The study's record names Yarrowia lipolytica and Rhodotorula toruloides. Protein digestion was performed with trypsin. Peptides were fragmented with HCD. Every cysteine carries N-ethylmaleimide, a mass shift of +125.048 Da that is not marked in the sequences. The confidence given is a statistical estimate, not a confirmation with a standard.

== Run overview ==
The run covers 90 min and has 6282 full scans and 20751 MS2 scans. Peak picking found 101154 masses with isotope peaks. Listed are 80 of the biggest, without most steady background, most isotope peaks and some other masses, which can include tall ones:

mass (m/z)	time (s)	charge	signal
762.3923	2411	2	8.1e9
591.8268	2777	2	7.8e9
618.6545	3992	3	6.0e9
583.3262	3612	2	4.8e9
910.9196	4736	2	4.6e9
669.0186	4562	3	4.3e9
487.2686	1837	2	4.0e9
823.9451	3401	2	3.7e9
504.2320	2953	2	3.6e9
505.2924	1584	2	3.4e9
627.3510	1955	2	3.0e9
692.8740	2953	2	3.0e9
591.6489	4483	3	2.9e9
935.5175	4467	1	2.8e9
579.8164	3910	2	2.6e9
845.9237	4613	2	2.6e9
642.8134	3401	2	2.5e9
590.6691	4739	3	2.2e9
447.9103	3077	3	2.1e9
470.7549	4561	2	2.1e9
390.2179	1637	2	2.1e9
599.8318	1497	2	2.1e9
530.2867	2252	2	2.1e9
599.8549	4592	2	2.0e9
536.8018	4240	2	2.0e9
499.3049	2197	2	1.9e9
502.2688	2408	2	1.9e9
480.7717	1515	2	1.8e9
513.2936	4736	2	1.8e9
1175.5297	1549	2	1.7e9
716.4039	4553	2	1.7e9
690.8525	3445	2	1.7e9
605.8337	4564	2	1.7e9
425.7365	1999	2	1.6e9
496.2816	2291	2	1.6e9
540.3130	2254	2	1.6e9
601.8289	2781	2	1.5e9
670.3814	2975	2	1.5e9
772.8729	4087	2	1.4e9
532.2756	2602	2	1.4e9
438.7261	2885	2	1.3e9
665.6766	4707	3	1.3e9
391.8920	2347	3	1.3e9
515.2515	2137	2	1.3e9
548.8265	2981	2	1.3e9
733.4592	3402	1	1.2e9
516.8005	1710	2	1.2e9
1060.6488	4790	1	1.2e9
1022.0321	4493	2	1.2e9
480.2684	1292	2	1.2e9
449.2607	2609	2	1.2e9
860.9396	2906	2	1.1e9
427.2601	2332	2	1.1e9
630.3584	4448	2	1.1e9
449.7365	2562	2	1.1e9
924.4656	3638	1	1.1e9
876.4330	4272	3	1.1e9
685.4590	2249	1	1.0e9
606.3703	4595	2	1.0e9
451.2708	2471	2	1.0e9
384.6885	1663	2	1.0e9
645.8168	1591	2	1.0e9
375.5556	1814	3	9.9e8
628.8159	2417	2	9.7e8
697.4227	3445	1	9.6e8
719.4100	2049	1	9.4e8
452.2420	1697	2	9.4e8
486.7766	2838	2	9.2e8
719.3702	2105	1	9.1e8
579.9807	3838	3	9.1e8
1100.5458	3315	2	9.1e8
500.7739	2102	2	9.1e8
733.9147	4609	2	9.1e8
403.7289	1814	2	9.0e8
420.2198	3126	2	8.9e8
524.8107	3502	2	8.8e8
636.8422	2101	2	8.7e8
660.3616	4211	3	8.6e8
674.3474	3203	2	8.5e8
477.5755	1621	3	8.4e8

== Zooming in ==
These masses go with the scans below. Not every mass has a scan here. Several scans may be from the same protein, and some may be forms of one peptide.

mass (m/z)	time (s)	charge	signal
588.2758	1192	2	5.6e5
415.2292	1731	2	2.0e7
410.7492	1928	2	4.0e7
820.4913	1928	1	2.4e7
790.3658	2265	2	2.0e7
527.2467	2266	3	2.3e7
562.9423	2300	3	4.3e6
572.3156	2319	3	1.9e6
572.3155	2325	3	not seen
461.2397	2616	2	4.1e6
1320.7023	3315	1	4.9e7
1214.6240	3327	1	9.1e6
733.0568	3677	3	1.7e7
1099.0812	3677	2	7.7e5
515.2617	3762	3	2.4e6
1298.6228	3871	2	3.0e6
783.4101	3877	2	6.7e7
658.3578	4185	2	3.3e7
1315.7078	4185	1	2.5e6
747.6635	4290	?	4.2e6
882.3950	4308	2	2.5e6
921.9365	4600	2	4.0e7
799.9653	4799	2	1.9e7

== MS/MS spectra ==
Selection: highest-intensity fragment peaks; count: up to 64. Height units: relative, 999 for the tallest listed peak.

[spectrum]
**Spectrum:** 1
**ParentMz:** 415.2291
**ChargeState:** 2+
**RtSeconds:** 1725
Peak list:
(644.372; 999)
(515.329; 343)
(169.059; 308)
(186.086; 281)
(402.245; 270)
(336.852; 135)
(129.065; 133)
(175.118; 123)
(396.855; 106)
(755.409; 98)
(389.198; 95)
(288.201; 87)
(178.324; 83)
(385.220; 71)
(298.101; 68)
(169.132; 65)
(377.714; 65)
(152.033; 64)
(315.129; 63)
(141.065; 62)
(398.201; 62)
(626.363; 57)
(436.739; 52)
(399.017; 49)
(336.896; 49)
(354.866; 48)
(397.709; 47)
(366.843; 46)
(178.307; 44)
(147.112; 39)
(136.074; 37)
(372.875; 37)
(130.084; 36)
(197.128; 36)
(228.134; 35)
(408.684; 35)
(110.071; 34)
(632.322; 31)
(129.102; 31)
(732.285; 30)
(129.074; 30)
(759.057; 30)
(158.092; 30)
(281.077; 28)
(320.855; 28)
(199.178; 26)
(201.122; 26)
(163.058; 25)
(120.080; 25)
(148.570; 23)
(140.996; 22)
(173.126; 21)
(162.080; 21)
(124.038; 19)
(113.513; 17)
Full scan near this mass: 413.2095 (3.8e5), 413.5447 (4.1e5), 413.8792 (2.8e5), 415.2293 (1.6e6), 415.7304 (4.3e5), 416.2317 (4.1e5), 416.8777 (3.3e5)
Best hit: GQEINLR
Confidence in the match: 80%
Protein: DNA-directed RNA polymerase II subunit RPB3 (FGENESH: predicted gene_8.433, A0A0K3CJ91), if the peptide is right
Peak assignments:
158.092: a2+
169.059: b2-NH3+
175.118: y1+
186.086: b2+
228.134: internal-IN
288.201: y2+
298.101: b3-NH3+
315.129: b3+
377.714: y6-H2O++
385.220: y3-NH3+
402.245: y3+
515.329: y4+
626.363: y5-H2O+
644.372: y5+
755.409: y6-NH3+

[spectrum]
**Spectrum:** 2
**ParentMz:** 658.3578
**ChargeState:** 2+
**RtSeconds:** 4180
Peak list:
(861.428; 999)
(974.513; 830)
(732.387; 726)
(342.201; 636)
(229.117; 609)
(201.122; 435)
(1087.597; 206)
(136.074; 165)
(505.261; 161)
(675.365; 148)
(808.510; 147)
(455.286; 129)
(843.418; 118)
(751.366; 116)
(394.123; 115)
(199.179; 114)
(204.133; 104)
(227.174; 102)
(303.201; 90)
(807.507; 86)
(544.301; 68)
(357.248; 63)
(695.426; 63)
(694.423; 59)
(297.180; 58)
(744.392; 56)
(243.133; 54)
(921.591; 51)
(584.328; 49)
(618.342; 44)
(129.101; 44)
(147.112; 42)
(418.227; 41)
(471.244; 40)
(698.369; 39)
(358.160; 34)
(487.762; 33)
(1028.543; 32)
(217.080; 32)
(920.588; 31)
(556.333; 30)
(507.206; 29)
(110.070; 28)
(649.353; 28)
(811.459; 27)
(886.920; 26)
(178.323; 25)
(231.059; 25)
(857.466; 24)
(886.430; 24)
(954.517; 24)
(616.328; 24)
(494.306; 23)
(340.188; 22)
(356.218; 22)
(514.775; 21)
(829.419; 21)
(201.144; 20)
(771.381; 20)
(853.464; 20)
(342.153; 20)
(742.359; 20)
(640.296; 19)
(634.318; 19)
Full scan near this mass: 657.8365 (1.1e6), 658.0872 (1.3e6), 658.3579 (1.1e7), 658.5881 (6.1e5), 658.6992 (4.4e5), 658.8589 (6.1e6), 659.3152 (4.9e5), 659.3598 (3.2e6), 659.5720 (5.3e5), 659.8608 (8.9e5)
Best hit: DLLLEGGISDVGK
Confidence in the match: 99%
Protein: DNA-directed RNA polymerase II subunit RPB3 (FGENESH: predicted gene_8.433, A0A0K3CJ91)
Peak assignments:
129.101: y1-H2O+
147.112: y1+
199.179: internal-LL-CO
201.122: a2+
204.133: y2+
227.174: internal-LL
229.117: b2+
243.133: internal-LE
303.201: y3+
342.201: b3+
356.218: internal-LLE
418.227: y4+
455.286: b4+
487.762: y10++
505.261: y5+
544.301: y11++
556.333: a5+
584.328: b5+
618.342: y6+
649.353: precursor-H2O++
675.365: y7+
698.369: b7+
732.387: y8+
811.459: b8+
843.418: y9-H2O+
861.428: y9+
974.513: y10+
1087.597: y11+

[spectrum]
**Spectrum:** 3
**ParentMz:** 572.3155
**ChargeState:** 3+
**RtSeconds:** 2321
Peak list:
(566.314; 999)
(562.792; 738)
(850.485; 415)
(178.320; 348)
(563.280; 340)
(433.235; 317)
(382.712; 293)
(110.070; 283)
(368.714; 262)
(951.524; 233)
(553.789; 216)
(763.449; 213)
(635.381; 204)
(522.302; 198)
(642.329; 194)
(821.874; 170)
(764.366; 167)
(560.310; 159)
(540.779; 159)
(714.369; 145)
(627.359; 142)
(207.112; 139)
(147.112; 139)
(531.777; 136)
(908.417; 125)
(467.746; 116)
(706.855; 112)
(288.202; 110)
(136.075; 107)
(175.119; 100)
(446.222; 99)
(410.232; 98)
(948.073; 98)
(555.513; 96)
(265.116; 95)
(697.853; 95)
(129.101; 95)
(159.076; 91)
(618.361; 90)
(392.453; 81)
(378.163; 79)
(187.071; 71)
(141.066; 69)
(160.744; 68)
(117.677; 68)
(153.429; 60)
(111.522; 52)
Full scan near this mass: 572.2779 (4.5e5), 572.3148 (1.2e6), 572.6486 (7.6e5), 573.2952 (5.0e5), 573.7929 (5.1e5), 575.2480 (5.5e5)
Best hit: LRVSGGGHTSQLYALR
Confidence in the match: 99%
Protein: BY PROTMAP: gi|472581130|gb|EMS18879.1| 40S ribosomal protein s16 [Rhodosporidium toruloides NP11] gi|647402775|emb|CDR48975.1| RHTO0S22e00452g1_1 [Rhodosporidium toruloides] (FGENESH: predicted gene_15.194, A0A0K3CQR8)
Peak assignments:
110.070: H immonium
136.075: Y immonium
175.119: y1+
288.202: y2+
382.712: b8++
433.235: b9++
467.746: b10-H2O++
522.302: y4+
531.777: b11-H2O++
540.779: b11++
566.314: precursor-H2O+++
618.361: y5-NH3+
627.359: b7+
635.381: y5+
714.369: b14++
763.449: y6+
850.485: y7+
951.524: y8+

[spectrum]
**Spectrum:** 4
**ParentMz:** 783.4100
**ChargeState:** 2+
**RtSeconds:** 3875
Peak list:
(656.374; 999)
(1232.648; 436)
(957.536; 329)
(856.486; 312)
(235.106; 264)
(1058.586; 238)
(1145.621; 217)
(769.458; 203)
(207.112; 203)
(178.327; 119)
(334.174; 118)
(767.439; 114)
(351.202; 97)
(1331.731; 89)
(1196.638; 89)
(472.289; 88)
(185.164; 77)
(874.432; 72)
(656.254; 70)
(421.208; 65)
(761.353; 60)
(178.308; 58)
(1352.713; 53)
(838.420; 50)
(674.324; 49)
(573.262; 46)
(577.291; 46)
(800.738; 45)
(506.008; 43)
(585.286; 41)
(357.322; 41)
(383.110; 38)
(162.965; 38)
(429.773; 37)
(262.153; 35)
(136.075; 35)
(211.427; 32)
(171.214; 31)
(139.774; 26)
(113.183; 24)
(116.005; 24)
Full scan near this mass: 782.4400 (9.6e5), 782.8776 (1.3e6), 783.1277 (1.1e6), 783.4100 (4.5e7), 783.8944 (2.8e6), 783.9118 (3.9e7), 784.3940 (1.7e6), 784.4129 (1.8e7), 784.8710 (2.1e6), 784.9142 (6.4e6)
Best hit: SFVSSTTSLPSPLSR
Confidence in the match: 99%
Protein: BY PROTMAP: gi|472581130|gb|EMS18879.1| 40S ribosomal protein s16 [Rhodosporidium toruloides NP11] gi|647402775|emb|CDR48975.1| RHTO0S22e00452g1_1 [Rhodosporidium toruloides] (FGENESH: predicted gene_15.194, A0A0K3CQR8)
Peak assignments:
207.112: a2+
235.106: b2+
262.153: y2+
334.174: b3+
421.208: b4+
472.289: y4+
656.374: y6+
769.458: y7+
856.486: y8+
957.536: y9+
1058.586: y10+
1145.621: y11+
1232.648: y12+
1331.731: y13+

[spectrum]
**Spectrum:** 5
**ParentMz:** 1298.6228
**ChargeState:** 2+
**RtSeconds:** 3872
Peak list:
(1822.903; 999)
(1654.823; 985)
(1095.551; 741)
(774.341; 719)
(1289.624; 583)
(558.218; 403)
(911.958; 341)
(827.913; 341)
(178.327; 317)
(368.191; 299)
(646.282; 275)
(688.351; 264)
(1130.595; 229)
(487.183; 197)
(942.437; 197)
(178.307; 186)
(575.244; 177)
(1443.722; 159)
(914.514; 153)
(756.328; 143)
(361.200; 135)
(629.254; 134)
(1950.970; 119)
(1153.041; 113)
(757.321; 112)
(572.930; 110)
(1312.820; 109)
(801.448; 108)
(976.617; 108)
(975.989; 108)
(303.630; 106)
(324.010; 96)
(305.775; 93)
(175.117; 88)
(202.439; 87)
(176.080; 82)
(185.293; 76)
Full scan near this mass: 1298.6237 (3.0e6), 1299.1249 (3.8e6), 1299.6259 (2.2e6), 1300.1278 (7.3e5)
Best hit: QYDPAAQPAPGGPSESELIAQQWR
Confidence in the match: 99%
Protein: BY PROTMAP: gi|472588406|gb|EMS25878.1| cell wall integrity signaling protein [Rhodosporidium toruloides NP11] gi|647396197|emb|CDR38221.1| RHTO0S03e06150g1_1 [Rhodosporidium toruloides] (FGENESH: predicted gene_1.615, A0A0K3C523)
Peak assignments:
175.117: y1+
361.200: y2+
368.191: internal-PAAQ
487.183: b4-NH3+
558.218: b5-NH3+
575.244: b5+
629.254: b6-NH3+
646.282: b6+
688.351: y5+
756.328: b7-H2O+
757.321: b7-NH3+
774.341: b7+
801.448: y6+
827.913: y15++
911.958: y17++
914.514: y7+
942.437: b9+
975.989: y18++
1095.551: y21++
1130.595: y9+
1289.624: precursor-H2O++
1443.722: y12+
1654.823: y15+
1822.903: y17+
1950.970: y18+

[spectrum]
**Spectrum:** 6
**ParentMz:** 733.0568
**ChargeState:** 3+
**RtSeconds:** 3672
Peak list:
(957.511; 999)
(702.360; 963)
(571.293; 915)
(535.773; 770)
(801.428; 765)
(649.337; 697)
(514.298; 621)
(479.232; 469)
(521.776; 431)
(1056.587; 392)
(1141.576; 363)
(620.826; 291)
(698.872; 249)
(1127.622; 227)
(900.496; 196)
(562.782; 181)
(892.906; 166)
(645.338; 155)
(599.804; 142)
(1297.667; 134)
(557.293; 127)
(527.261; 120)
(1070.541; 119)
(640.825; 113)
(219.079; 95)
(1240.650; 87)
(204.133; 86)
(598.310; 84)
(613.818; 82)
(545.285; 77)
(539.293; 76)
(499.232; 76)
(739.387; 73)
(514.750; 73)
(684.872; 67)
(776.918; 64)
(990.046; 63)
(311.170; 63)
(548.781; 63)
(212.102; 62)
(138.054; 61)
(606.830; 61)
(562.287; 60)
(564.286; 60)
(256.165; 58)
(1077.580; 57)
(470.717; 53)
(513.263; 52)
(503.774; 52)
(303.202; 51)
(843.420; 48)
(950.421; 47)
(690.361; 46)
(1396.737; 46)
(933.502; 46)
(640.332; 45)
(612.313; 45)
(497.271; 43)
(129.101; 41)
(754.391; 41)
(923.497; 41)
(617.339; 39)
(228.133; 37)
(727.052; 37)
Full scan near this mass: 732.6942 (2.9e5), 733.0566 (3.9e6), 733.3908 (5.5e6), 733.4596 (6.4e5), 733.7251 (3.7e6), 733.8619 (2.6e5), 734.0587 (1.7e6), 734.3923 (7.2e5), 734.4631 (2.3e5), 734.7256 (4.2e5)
Best hit: AM[Oxidation]LGRPSNNLAVGVVGMPNVGK
Confidence in the match: 99%
Protein: Obg-like ATPase homolog (FGENESH: predicted gene_8.157, A0A0K3CMQ5)
Peak assignments:
129.101: y1-H2O+
204.133: y2+
212.102: internal-PN
219.079: b2+
228.133: internal-NL
256.165: internal-VGV
303.202: y3+
311.170: internal-PNV
470.717: b9-NH3++
479.232: b9++
497.271: y5-NH3+
514.298: y5+
527.261: b10-NH3++
535.773: b10++
545.285: b5+
562.287: b11-H2O++
562.782: b11-NH3++
571.293: b11++
612.313: b12-NH3++
620.826: b12++
640.332: b13-H2O++
640.825: b13-NH3++
645.338: y6+
649.337: b13++
690.361: b14-NH3++
698.872: b14++
702.360: y7+
727.052: precursor-H2O+++
776.918: b16++
801.428: y8+
843.420: b8+
900.496: y9+
933.502: y19++
957.511: y10+
990.046: y20++
1056.587: y11+
1070.541: b10+
1077.580: b11-CH4SO+
1127.622: y12+
1141.576: b11+
1240.650: b12+
1297.667: b13+
1396.737: b14+

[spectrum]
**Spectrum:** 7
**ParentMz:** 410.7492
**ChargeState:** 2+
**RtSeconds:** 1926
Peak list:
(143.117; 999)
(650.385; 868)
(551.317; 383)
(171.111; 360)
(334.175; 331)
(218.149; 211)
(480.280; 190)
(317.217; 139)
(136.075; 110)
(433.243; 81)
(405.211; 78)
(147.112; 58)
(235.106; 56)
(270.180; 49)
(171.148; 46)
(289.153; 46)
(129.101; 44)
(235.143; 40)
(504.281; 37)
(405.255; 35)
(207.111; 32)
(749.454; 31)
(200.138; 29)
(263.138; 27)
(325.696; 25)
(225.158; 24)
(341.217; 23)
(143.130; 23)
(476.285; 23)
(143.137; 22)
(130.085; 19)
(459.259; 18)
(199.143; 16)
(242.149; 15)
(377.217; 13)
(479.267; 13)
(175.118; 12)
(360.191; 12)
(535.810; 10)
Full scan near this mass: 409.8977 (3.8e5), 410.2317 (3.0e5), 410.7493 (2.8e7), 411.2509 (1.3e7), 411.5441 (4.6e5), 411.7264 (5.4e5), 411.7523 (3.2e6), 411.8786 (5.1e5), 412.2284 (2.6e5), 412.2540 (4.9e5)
Best hit: AVVAYVAK
Confidence in the match: 98%
Protein: BY PROTMAP: gi|472581130|gb|EMS18879.1| 40S ribosomal protein s16 [Rhodosporidium toruloides NP11] gi|647402775|emb|CDR48975.1| RHTO0S22e00452g1_1 [Rhodosporidium toruloides] (FGENESH: predicted gene_15.194, A0A0K3CQR8)
Peak assignments:
129.101: y1-H2O+
130.085: y1-NH3+
136.075: Y immonium
143.117: a2+
147.112: y1+
171.111: b2+
171.148: internal-VV-CO
199.143: internal-VV
200.138: y2-H2O+
207.111: internal-AY-CO
218.149: y2+
235.106: internal-AY
235.143: internal-YV-CO
263.138: internal-YV
270.180: b3+
317.217: y3+
325.696: y6++
334.175: internal-VAY
341.217: b4+
405.211: internal-AYVA
433.243: internal-VVAY
476.285: a5+
480.280: y4+
504.281: b5+
551.317: y5+
650.385: y6+
749.454: y7+

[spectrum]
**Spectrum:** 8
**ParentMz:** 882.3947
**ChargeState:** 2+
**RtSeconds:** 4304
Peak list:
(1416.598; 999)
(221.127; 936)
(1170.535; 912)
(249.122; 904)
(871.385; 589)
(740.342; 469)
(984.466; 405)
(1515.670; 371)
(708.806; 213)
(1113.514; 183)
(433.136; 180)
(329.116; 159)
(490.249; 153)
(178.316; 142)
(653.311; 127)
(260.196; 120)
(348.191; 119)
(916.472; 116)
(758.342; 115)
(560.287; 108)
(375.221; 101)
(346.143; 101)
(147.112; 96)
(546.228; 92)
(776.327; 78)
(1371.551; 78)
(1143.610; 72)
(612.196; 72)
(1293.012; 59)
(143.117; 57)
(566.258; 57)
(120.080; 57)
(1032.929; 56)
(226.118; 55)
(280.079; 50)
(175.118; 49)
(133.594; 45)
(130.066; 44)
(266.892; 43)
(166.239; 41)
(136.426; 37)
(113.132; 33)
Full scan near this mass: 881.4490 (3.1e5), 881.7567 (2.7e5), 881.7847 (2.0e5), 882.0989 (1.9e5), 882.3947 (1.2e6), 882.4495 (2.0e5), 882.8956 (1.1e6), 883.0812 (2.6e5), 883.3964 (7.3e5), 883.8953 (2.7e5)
Best hit: TFVCGEIM[Oxidation]SYDDLK picked at isotope +2
Confidence in the match: 99%
Protein: Obg-like ATPase homolog (FGENESH: predicted gene_8.157, A0A0K3CMQ5)
Peak assignments:
120.080: F immonium
147.112: y1+
221.127: a2+
249.122: b2+
260.196: y2+
348.191: b3+
375.221: y3+
490.249: y4+
653.311: y5+
740.342: y6+

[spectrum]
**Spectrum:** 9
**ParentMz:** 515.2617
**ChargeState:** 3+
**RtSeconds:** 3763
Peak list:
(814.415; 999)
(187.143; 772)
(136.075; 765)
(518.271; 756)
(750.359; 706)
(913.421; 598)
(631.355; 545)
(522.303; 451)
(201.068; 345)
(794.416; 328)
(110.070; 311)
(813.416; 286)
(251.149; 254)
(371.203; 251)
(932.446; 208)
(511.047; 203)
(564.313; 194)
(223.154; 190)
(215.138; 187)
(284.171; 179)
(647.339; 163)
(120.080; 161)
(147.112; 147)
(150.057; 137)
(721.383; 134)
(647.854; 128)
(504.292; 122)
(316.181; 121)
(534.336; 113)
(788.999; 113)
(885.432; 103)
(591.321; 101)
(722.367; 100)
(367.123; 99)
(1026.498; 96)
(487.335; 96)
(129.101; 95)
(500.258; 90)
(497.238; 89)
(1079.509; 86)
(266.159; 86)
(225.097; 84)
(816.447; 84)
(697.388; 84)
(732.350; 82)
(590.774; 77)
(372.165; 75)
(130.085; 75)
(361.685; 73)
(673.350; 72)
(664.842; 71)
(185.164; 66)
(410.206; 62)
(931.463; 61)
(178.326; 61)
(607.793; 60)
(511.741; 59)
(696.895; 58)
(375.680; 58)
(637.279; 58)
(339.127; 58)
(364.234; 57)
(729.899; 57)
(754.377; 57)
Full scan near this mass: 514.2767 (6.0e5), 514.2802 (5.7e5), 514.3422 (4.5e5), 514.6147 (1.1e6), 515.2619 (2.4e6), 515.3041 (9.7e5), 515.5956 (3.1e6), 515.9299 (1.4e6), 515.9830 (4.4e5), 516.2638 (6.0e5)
Best hit: HLLTGCYLFSHK
Confidence in the match: 99%
Protein: dolichyl-phosphate-mannose--protein mannosyltransferase (FGENESH: predicted gene_1.351, A0A0K3C7N4)
Peak assignments:
110.070: H immonium
120.080: F immonium
129.101: y1-H2O+
130.085: y1-NH3+
136.075: Y immonium
147.112: y1+
187.143: internal-LT-CO
215.138: internal-LT
223.154: a2+
225.097: internal-SH
251.149: b2+
266.159: y2-H2O+
284.171: y2+
316.181: y5++
364.234: b3+
371.203: y3+
372.165: internal-FSH
375.680: b6++
500.258: y4-H2O+
504.292: b5-H2O+
511.741: y7++
518.271: y4+
522.303: b5+
590.774: y9++
631.355: y5+
722.367: a6+
732.350: b6-H2O+
750.359: b6+
794.416: y6+
885.432: a7+
913.421: b7+
1026.498: b8+

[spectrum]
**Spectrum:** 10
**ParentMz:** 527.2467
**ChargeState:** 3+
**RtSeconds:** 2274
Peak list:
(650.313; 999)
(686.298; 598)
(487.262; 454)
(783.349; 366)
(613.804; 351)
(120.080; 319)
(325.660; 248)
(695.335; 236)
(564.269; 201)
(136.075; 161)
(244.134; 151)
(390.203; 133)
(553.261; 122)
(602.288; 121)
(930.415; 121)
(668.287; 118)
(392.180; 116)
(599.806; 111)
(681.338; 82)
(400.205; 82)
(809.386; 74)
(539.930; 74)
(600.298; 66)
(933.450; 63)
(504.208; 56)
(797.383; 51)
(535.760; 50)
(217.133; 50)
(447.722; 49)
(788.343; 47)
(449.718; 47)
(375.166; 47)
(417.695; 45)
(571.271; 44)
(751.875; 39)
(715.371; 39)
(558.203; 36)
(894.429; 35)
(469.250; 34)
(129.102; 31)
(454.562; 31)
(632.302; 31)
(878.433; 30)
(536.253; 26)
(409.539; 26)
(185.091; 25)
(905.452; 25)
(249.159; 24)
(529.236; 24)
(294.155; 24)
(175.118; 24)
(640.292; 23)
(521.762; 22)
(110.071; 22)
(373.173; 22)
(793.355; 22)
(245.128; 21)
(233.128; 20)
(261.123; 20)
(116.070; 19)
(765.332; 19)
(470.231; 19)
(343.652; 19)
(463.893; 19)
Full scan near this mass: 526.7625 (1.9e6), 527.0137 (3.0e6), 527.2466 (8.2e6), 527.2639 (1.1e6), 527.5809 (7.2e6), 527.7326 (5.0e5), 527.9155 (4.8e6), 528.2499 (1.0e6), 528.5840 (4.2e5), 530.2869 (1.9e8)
Best hit: KPEDTDPFPYNEK
Confidence in the match: 99%
Protein: DNA-directed RNA polymerase II subunit RPB3 (FGENESH: predicted gene_8.433, A0A0K3CJ91)
Peak assignments:
120.080: F immonium
129.102: y1-H2O+
136.075: Y immonium
217.133: internal-PF-CO
233.128: internal-PY-CO
245.128: internal-PF
261.123: internal-PY
325.660: y5++
343.652: b6++
373.173: y3-NH3+
375.166: internal-PYN
392.180: b7++
447.722: y7++
504.208: internal-PYNE
553.261: y4+
558.203: internal-PEDTD
571.271: b5+
632.302: y5-H2O+
650.313: y5+
668.287: b6-H2O+
686.298: b6+
765.332: b7-H2O+
783.349: b7+
797.383: y6+
894.429: y7+
930.415: b8+

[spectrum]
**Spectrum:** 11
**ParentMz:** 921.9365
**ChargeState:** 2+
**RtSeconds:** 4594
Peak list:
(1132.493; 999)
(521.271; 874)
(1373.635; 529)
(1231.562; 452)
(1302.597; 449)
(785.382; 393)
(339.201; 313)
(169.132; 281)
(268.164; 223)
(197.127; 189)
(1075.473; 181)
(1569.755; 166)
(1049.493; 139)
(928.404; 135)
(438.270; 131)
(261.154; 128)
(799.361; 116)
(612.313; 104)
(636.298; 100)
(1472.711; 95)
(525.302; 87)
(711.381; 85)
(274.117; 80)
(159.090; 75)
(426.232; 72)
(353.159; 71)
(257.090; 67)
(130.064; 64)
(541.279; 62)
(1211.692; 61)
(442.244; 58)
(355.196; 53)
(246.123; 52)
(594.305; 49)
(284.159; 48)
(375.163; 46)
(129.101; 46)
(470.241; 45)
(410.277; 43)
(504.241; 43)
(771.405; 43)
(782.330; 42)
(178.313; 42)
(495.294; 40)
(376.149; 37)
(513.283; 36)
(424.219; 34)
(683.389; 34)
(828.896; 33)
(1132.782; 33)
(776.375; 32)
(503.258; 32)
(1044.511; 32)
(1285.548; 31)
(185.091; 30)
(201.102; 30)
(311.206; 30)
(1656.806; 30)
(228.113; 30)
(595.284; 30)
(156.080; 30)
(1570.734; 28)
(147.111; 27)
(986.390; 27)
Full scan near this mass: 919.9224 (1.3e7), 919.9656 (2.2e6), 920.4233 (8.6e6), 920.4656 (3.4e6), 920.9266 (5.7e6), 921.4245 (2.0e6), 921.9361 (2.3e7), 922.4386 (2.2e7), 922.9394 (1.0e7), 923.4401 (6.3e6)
Best hit: WSPVAAVGFEYDPYNK
Confidence in the match: 99%
Protein: DNA-directed RNA polymerase II subunit RPB3 (FGENESH: predicted gene_8.433, A0A0K3CJ91)
Peak assignments:
129.101: y1-H2O+
147.111: y1+
159.090: W immonium
169.132: internal-PV-CO
185.091: internal-SP
197.127: internal-PV
246.123: a2+
261.154: y2+
268.164: internal-PVA
274.117: b2+
284.159: internal-SPV
339.201: internal-PVAA
353.159: b3-H2O+
355.196: internal-SPVA
375.163: internal-PYN
376.149: internal-YDP
424.219: y3+
438.270: internal-PVAAV
442.244: a4+
470.241: b4+
495.294: internal-PVAAVG
503.258: y4-H2O+
504.241: y4-NH3+
513.283: a5+
521.271: y4+
541.279: b5+
594.305: b6-H2O+
612.313: b6+
636.298: y5+
683.389: a7+
711.381: b7+
776.375: y14-H2O++
782.330: y6-NH3+
785.382: y14++
799.361: y6+
828.896: y15++
928.404: y7+
1044.511: b10+
1075.473: y8+
1132.493: y9+
1231.562: y10+
1302.597: y11+
1373.635: y12+
1472.711: y13+
1569.755: y14+

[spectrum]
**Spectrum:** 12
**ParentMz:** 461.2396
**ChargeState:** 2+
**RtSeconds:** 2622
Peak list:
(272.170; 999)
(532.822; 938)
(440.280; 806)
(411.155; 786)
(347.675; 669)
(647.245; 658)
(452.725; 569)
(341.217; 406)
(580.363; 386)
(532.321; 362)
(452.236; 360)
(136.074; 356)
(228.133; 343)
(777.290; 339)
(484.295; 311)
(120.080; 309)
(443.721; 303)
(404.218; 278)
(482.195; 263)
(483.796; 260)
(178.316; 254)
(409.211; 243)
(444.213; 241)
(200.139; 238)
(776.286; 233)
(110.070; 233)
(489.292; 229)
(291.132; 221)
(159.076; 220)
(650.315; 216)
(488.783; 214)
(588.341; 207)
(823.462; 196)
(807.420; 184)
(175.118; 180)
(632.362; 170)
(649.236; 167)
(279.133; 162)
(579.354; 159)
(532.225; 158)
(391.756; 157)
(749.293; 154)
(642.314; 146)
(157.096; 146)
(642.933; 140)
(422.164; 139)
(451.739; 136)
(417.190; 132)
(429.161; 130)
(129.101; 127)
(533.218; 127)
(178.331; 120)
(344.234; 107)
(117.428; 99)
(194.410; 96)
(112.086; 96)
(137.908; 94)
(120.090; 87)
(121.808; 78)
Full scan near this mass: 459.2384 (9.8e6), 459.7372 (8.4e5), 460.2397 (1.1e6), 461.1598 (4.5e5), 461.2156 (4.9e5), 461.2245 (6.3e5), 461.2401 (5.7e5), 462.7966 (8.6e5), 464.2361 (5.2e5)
Best hit: NLLVADPR, carrying an aluminium ion in place of three protons (+23.958 Da) at an undetermined site
Confidence in the match: 90%
Protein: BY PROTMAP: gi|472581130|gb|EMS18879.1| 40S ribosomal protein s16 [Rhodosporidium toruloides NP11] gi|647402775|emb|CDR48975.1| RHTO0S22e00452g1_1 [Rhodosporidium toruloides] (FGENESH: predicted gene_15.194, A0A0K3CQR8)
Peak assignments:
112.086: R-NH3 immonium
175.118: y1+
200.139: a2+
228.133: b2+
272.170: y2+
291.132: y5++
341.217: b3+
347.675: y6++
404.218: y7++
411.155: y3+
440.280: b4+
452.236: precursor-H2O++
452.725: precursor-NH3++
482.195: y4+
807.420: y7+

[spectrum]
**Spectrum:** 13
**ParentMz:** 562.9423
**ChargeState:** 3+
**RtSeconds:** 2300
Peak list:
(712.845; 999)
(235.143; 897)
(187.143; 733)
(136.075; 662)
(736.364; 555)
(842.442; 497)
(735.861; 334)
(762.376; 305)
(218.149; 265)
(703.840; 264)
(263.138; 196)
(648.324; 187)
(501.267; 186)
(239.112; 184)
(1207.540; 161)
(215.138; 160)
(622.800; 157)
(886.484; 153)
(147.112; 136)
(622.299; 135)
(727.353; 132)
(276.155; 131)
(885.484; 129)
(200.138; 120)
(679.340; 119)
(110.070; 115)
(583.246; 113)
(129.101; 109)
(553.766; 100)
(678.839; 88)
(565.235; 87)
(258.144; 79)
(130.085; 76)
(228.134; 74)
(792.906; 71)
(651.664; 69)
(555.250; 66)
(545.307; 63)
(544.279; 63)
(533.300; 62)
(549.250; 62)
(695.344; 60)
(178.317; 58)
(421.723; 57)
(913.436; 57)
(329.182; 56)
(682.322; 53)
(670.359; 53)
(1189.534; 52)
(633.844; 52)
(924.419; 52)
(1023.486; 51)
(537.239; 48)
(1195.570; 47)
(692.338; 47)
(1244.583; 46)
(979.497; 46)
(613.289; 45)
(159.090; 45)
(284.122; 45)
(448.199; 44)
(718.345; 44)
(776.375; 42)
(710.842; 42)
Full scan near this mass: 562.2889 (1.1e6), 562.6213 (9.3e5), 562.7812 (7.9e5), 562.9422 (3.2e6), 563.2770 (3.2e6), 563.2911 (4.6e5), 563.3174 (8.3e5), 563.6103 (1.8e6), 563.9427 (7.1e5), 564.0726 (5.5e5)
Best hit: YVETNTHPMLPADAK
Confidence in the match: 99%
Protein: dolichyl-phosphate-mannose--protein mannosyltransferase (FGENESH: predicted gene_1.351, A0A0K3C7N4)
Peak assignments:
110.070: H immonium
129.101: y1-H2O+
130.085: y1-NH3+
136.075: Y immonium
147.112: y1+
200.138: y2-H2O+
218.149: y2+
235.143: a2+
239.112: internal-TH
263.138: b2+
284.122: internal-PAD
421.723: y8++
501.267: y5+
537.239: b9++
648.324: y12++
703.840: y13-H2O++
712.845: y13++
762.376: y14++
842.442: y8+
924.419: b8-H2O+
979.497: y9+

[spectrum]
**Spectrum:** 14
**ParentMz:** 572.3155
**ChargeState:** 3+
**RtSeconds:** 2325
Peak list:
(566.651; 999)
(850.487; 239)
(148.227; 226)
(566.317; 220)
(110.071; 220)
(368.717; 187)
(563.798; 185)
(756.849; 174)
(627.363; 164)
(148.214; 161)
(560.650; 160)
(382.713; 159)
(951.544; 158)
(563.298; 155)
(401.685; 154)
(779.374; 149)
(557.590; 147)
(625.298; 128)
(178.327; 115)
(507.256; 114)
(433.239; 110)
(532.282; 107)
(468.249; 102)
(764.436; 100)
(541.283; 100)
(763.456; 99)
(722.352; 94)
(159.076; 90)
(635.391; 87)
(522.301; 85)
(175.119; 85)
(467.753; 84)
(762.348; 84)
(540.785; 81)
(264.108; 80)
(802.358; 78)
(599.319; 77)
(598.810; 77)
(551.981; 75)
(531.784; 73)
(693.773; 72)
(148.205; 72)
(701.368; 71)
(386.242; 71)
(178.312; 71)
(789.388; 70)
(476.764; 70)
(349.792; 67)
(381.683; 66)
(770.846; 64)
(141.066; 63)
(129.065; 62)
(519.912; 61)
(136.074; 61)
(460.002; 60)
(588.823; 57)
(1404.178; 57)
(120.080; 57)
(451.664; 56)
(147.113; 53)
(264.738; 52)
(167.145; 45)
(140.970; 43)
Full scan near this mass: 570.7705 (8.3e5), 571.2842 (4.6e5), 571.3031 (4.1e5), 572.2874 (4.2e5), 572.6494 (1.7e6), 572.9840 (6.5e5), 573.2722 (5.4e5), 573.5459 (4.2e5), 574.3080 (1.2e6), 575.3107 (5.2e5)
The same precursor as scan 3 and at about the same time. Shared peaks include scan 3's b9++, b11++, y1+, y4+, y5+, y6+, y7+ and y8+.
Best hit: LRVSGGGHTSQLYALR
Confidence in the match: 90%
Protein: BY PROTMAP: gi|472581130|gb|EMS18879.1| 40S ribosomal protein s16 [Rhodosporidium toruloides NP11] gi|647402775|emb|CDR48975.1| RHTO0S22e00452g1_1 [Rhodosporidium toruloides] (FGENESH: predicted gene_15.194, A0A0K3CQR8)
Peak assignments:
110.071: H immonium
136.074: Y immonium
175.119: y1+
382.713: b8++
433.239: b9++
467.753: b10-H2O++
468.249: b10-NH3++
476.764: b10++
522.301: y4+
531.784: b11-H2O++
532.282: b11-NH3++
540.785: b11++
541.283: b11++ M+1
566.317: precursor-H2O+++
566.651: precursor-NH3+++
588.823: b12-NH3++
627.363: b7+
635.391: y5+
763.456: y6+
764.436: b8+
850.487: y7+
951.544: y8+

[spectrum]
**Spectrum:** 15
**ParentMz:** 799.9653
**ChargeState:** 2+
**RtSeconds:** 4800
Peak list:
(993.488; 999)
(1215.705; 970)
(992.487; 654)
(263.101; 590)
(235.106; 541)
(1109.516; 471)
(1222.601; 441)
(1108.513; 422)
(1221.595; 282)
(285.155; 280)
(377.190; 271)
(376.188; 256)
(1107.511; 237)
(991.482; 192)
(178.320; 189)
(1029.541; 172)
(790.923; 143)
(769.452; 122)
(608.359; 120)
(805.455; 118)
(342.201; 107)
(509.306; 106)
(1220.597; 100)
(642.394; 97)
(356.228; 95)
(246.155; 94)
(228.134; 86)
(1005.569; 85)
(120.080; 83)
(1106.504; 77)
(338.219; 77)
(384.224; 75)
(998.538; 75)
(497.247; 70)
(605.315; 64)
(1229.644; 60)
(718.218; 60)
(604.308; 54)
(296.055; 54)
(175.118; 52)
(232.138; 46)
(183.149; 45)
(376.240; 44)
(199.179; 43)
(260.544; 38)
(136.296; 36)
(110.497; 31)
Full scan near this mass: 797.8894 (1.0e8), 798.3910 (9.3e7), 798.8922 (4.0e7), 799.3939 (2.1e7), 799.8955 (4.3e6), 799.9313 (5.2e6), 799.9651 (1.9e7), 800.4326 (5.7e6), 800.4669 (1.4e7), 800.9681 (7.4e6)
Best hit: INGVPLSLYGTPVLR
Confidence in the match: 99%
Protein: BY PROTMAP: gi|472581130|gb|EMS18879.1| 40S ribosomal protein s16 [Rhodosporidium toruloides NP11] gi|647402775|emb|CDR48975.1| RHTO0S22e00452g1_1 [Rhodosporidium toruloides] (FGENESH: predicted gene_15.194, A0A0K3CQR8)
Peak assignments:
175.118: y1+
228.134: b2+
285.155: b3+
356.228: a4+
384.224: b4+
608.359: y11++
642.394: y6+
805.455: y7+
1005.569: y9+
1215.705: y11+

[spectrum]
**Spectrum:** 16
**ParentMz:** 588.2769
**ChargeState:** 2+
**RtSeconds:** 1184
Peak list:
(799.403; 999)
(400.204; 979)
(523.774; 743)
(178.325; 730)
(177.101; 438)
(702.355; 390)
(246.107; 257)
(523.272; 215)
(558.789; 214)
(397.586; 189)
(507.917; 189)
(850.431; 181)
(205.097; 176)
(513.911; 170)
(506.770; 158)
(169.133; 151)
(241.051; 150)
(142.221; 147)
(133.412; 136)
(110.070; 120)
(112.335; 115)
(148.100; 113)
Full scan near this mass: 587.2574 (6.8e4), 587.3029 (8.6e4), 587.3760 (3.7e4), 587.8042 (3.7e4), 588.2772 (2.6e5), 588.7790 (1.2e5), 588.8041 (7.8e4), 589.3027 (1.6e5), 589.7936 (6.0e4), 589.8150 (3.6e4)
Best hit: SGTMPPGATGGSR
Confidence in the match: 80%
Protein: BY PROTMAP: gi|472588406|gb|EMS25878.1| cell wall integrity signaling protein [Rhodosporidium toruloides NP11] gi|647396197|emb|CDR38221.1| RHTO0S03e06150g1_1 [Rhodosporidium toruloides] (FGENESH: predicted gene_1.615, A0A0K3C523), if the peptide is right
Peak assignments:
246.107: b3+
400.204: y9++
702.355: y8+
799.403: y9+

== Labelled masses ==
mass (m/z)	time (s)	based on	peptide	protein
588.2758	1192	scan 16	SGTMPPGATGGSR (uncertain)	BY PROTMAP: gi|472588406|gb|EMS25878.1| cell wall integrity signaling protein [Rhodosporidium toruloides NP11] gi|647396197|emb|CDR38221.1| RHTO0S03e06150g1_1 [Rhodosporidium toruloides] (A0A0K3C523), if the peptide is right
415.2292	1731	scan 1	GQEINLR (uncertain)	DNA-directed RNA polymerase II subunit RPB3 (A0A0K3CJ91), if the peptide is right
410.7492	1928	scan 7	AVVAYVAK	BY PROTMAP: gi|472581130|gb|EMS18879.1| 40S ribosomal protein s16 [Rhodosporidium toruloides NP11] gi|647402775|emb|CDR48975.1| RHTO0S22e00452g1_1 [Rhodosporidium toruloides] (A0A0K3CQR8)
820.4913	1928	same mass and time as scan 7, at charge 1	AVVAYVAK	BY PROTMAP: gi|472581130|gb|EMS18879.1| 40S ribosomal protein s16 [Rhodosporidium toruloides NP11] gi|647402775|emb|CDR48975.1| RHTO0S22e00452g1_1 [Rhodosporidium toruloides] (A0A0K3CQR8)
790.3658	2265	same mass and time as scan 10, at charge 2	KPEDTDPFPYNEK	DNA-directed RNA polymerase II subunit RPB3 (A0A0K3CJ91)
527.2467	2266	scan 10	KPEDTDPFPYNEK	DNA-directed RNA polymerase II subunit RPB3 (A0A0K3CJ91)
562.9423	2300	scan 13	YVETNTHPMLPADAK	dolichyl-phosphate-mannose--protein mannosyltransferase (A0A0K3C7N4)
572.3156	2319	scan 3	LRVSGGGHTSQLYALR	BY PROTMAP: gi|472581130|gb|EMS18879.1| 40S ribosomal protein s16 [Rhodosporidium toruloides NP11] gi|647402775|emb|CDR48975.1| RHTO0S22e00452g1_1 [Rhodosporidium toruloides] (A0A0K3CQR8)
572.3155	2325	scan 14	LRVSGGGHTSQLYALR	BY PROTMAP: gi|472581130|gb|EMS18879.1| 40S ribosomal protein s16 [Rhodosporidium toruloides NP11] gi|647402775|emb|CDR48975.1| RHTO0S22e00452g1_1 [Rhodosporidium toruloides] (A0A0K3CQR8)
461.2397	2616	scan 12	NLLVADPR, carrying an aluminium ion in place of three protons (+23.958 Da) at an undetermined site	BY PROTMAP: gi|472581130|gb|EMS18879.1| 40S ribosomal protein s16 [Rhodosporidium toruloides NP11] gi|647402775|emb|CDR48975.1| RHTO0S22e00452g1_1 [Rhodosporidium toruloides] (A0A0K3CQR8)
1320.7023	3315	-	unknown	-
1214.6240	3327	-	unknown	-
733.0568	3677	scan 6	AM[Oxidation]LGRPSNNLAVGVVGMPNVGK	Obg-like ATPase homolog (A0A0K3CMQ5)
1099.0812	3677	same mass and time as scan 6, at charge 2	AM[Oxidation]LGRPSNNLAVGVVGMPNVGK	Obg-like ATPase homolog (A0A0K3CMQ5)
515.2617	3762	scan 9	HLLTGCYLFSHK	dolichyl-phosphate-mannose--protein mannosyltransferase (A0A0K3C7N4)
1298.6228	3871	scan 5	QYDPAAQPAPGGPSESELIAQQWR	BY PROTMAP: gi|472588406|gb|EMS25878.1| cell wall integrity signaling protein [Rhodosporidium toruloides NP11] gi|647396197|emb|CDR38221.1| RHTO0S03e06150g1_1 [Rhodosporidium toruloides] (A0A0K3C523)
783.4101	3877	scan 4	SFVSSTTSLPSPLSR	BY PROTMAP: gi|472581130|gb|EMS18879.1| 40S ribosomal protein s16 [Rhodosporidium toruloides NP11] gi|647402775|emb|CDR48975.1| RHTO0S22e00452g1_1 [Rhodosporidium toruloides] (A0A0K3CQR8)
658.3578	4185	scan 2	DLLLEGGISDVGK	DNA-directed RNA polymerase II subunit RPB3 (A0A0K3CJ91)
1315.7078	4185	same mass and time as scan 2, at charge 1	DLLLEGGISDVGK	DNA-directed RNA polymerase II subunit RPB3 (A0A0K3CJ91)
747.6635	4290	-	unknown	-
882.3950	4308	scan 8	TFVCGEIM[Oxidation]SYDDLK picked at isotope +2	Obg-like ATPase homolog (A0A0K3CMQ5)
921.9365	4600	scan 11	WSPVAAVGFEYDPYNK	DNA-directed RNA polymerase II subunit RPB3 (A0A0K3CJ91)
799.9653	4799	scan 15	INGVPLSLYGTPVLR	BY PROTMAP: gi|472581130|gb|EMS18879.1| 40S ribosomal protein s16 [Rhodosporidium toruloides NP11] gi|647402775|emb|CDR48975.1| RHTO0S22e00452g1_1 [Rhodosporidium toruloides] (A0A0K3CQR8)

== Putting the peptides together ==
- Scans 2, 10 and 11: 3 peptides of DNA-directed RNA polymerase II subunit RPB3 (FGENESH: predicted gene_8.433, A0A0K3CJ91). These scans cover residues 135-147, 188-203 and 232-244 of its 410 residues. Scan 1 may belong here too.
- Scans 3, 4, 7, 12, 14 and 15: 5 peptides of BY PROTMAP: gi|472581130|gb|EMS18879.1| 40S ribosomal protein s16 [Rhodosporidium toruloides NP11] gi|647402775|emb|CDR48975.1| RHTO0S22e00452g1_1 [Rhodosporidium toruloides] (FGENESH: predicted gene_15.194, A0A0K3CQR8). These scans cover residues 31-45, 57-71, 76-91, 97-104 and 124-131 of its 152 residues.
- Scans 6 and 8: 2 peptides of Obg-like ATPase homolog (FGENESH: predicted gene_8.157, A0A0K3CMQ5). These scans cover residues 12-33 and 347-360 of its 395 residues.
- Scans 9 and 13: 2 peptides of dolichyl-phosphate-mannose--protein mannosyltransferase (FGENESH: predicted gene_1.351, A0A0K3C7N4). These scans cover residues 556-567 and 594-608 of its 1012 residues.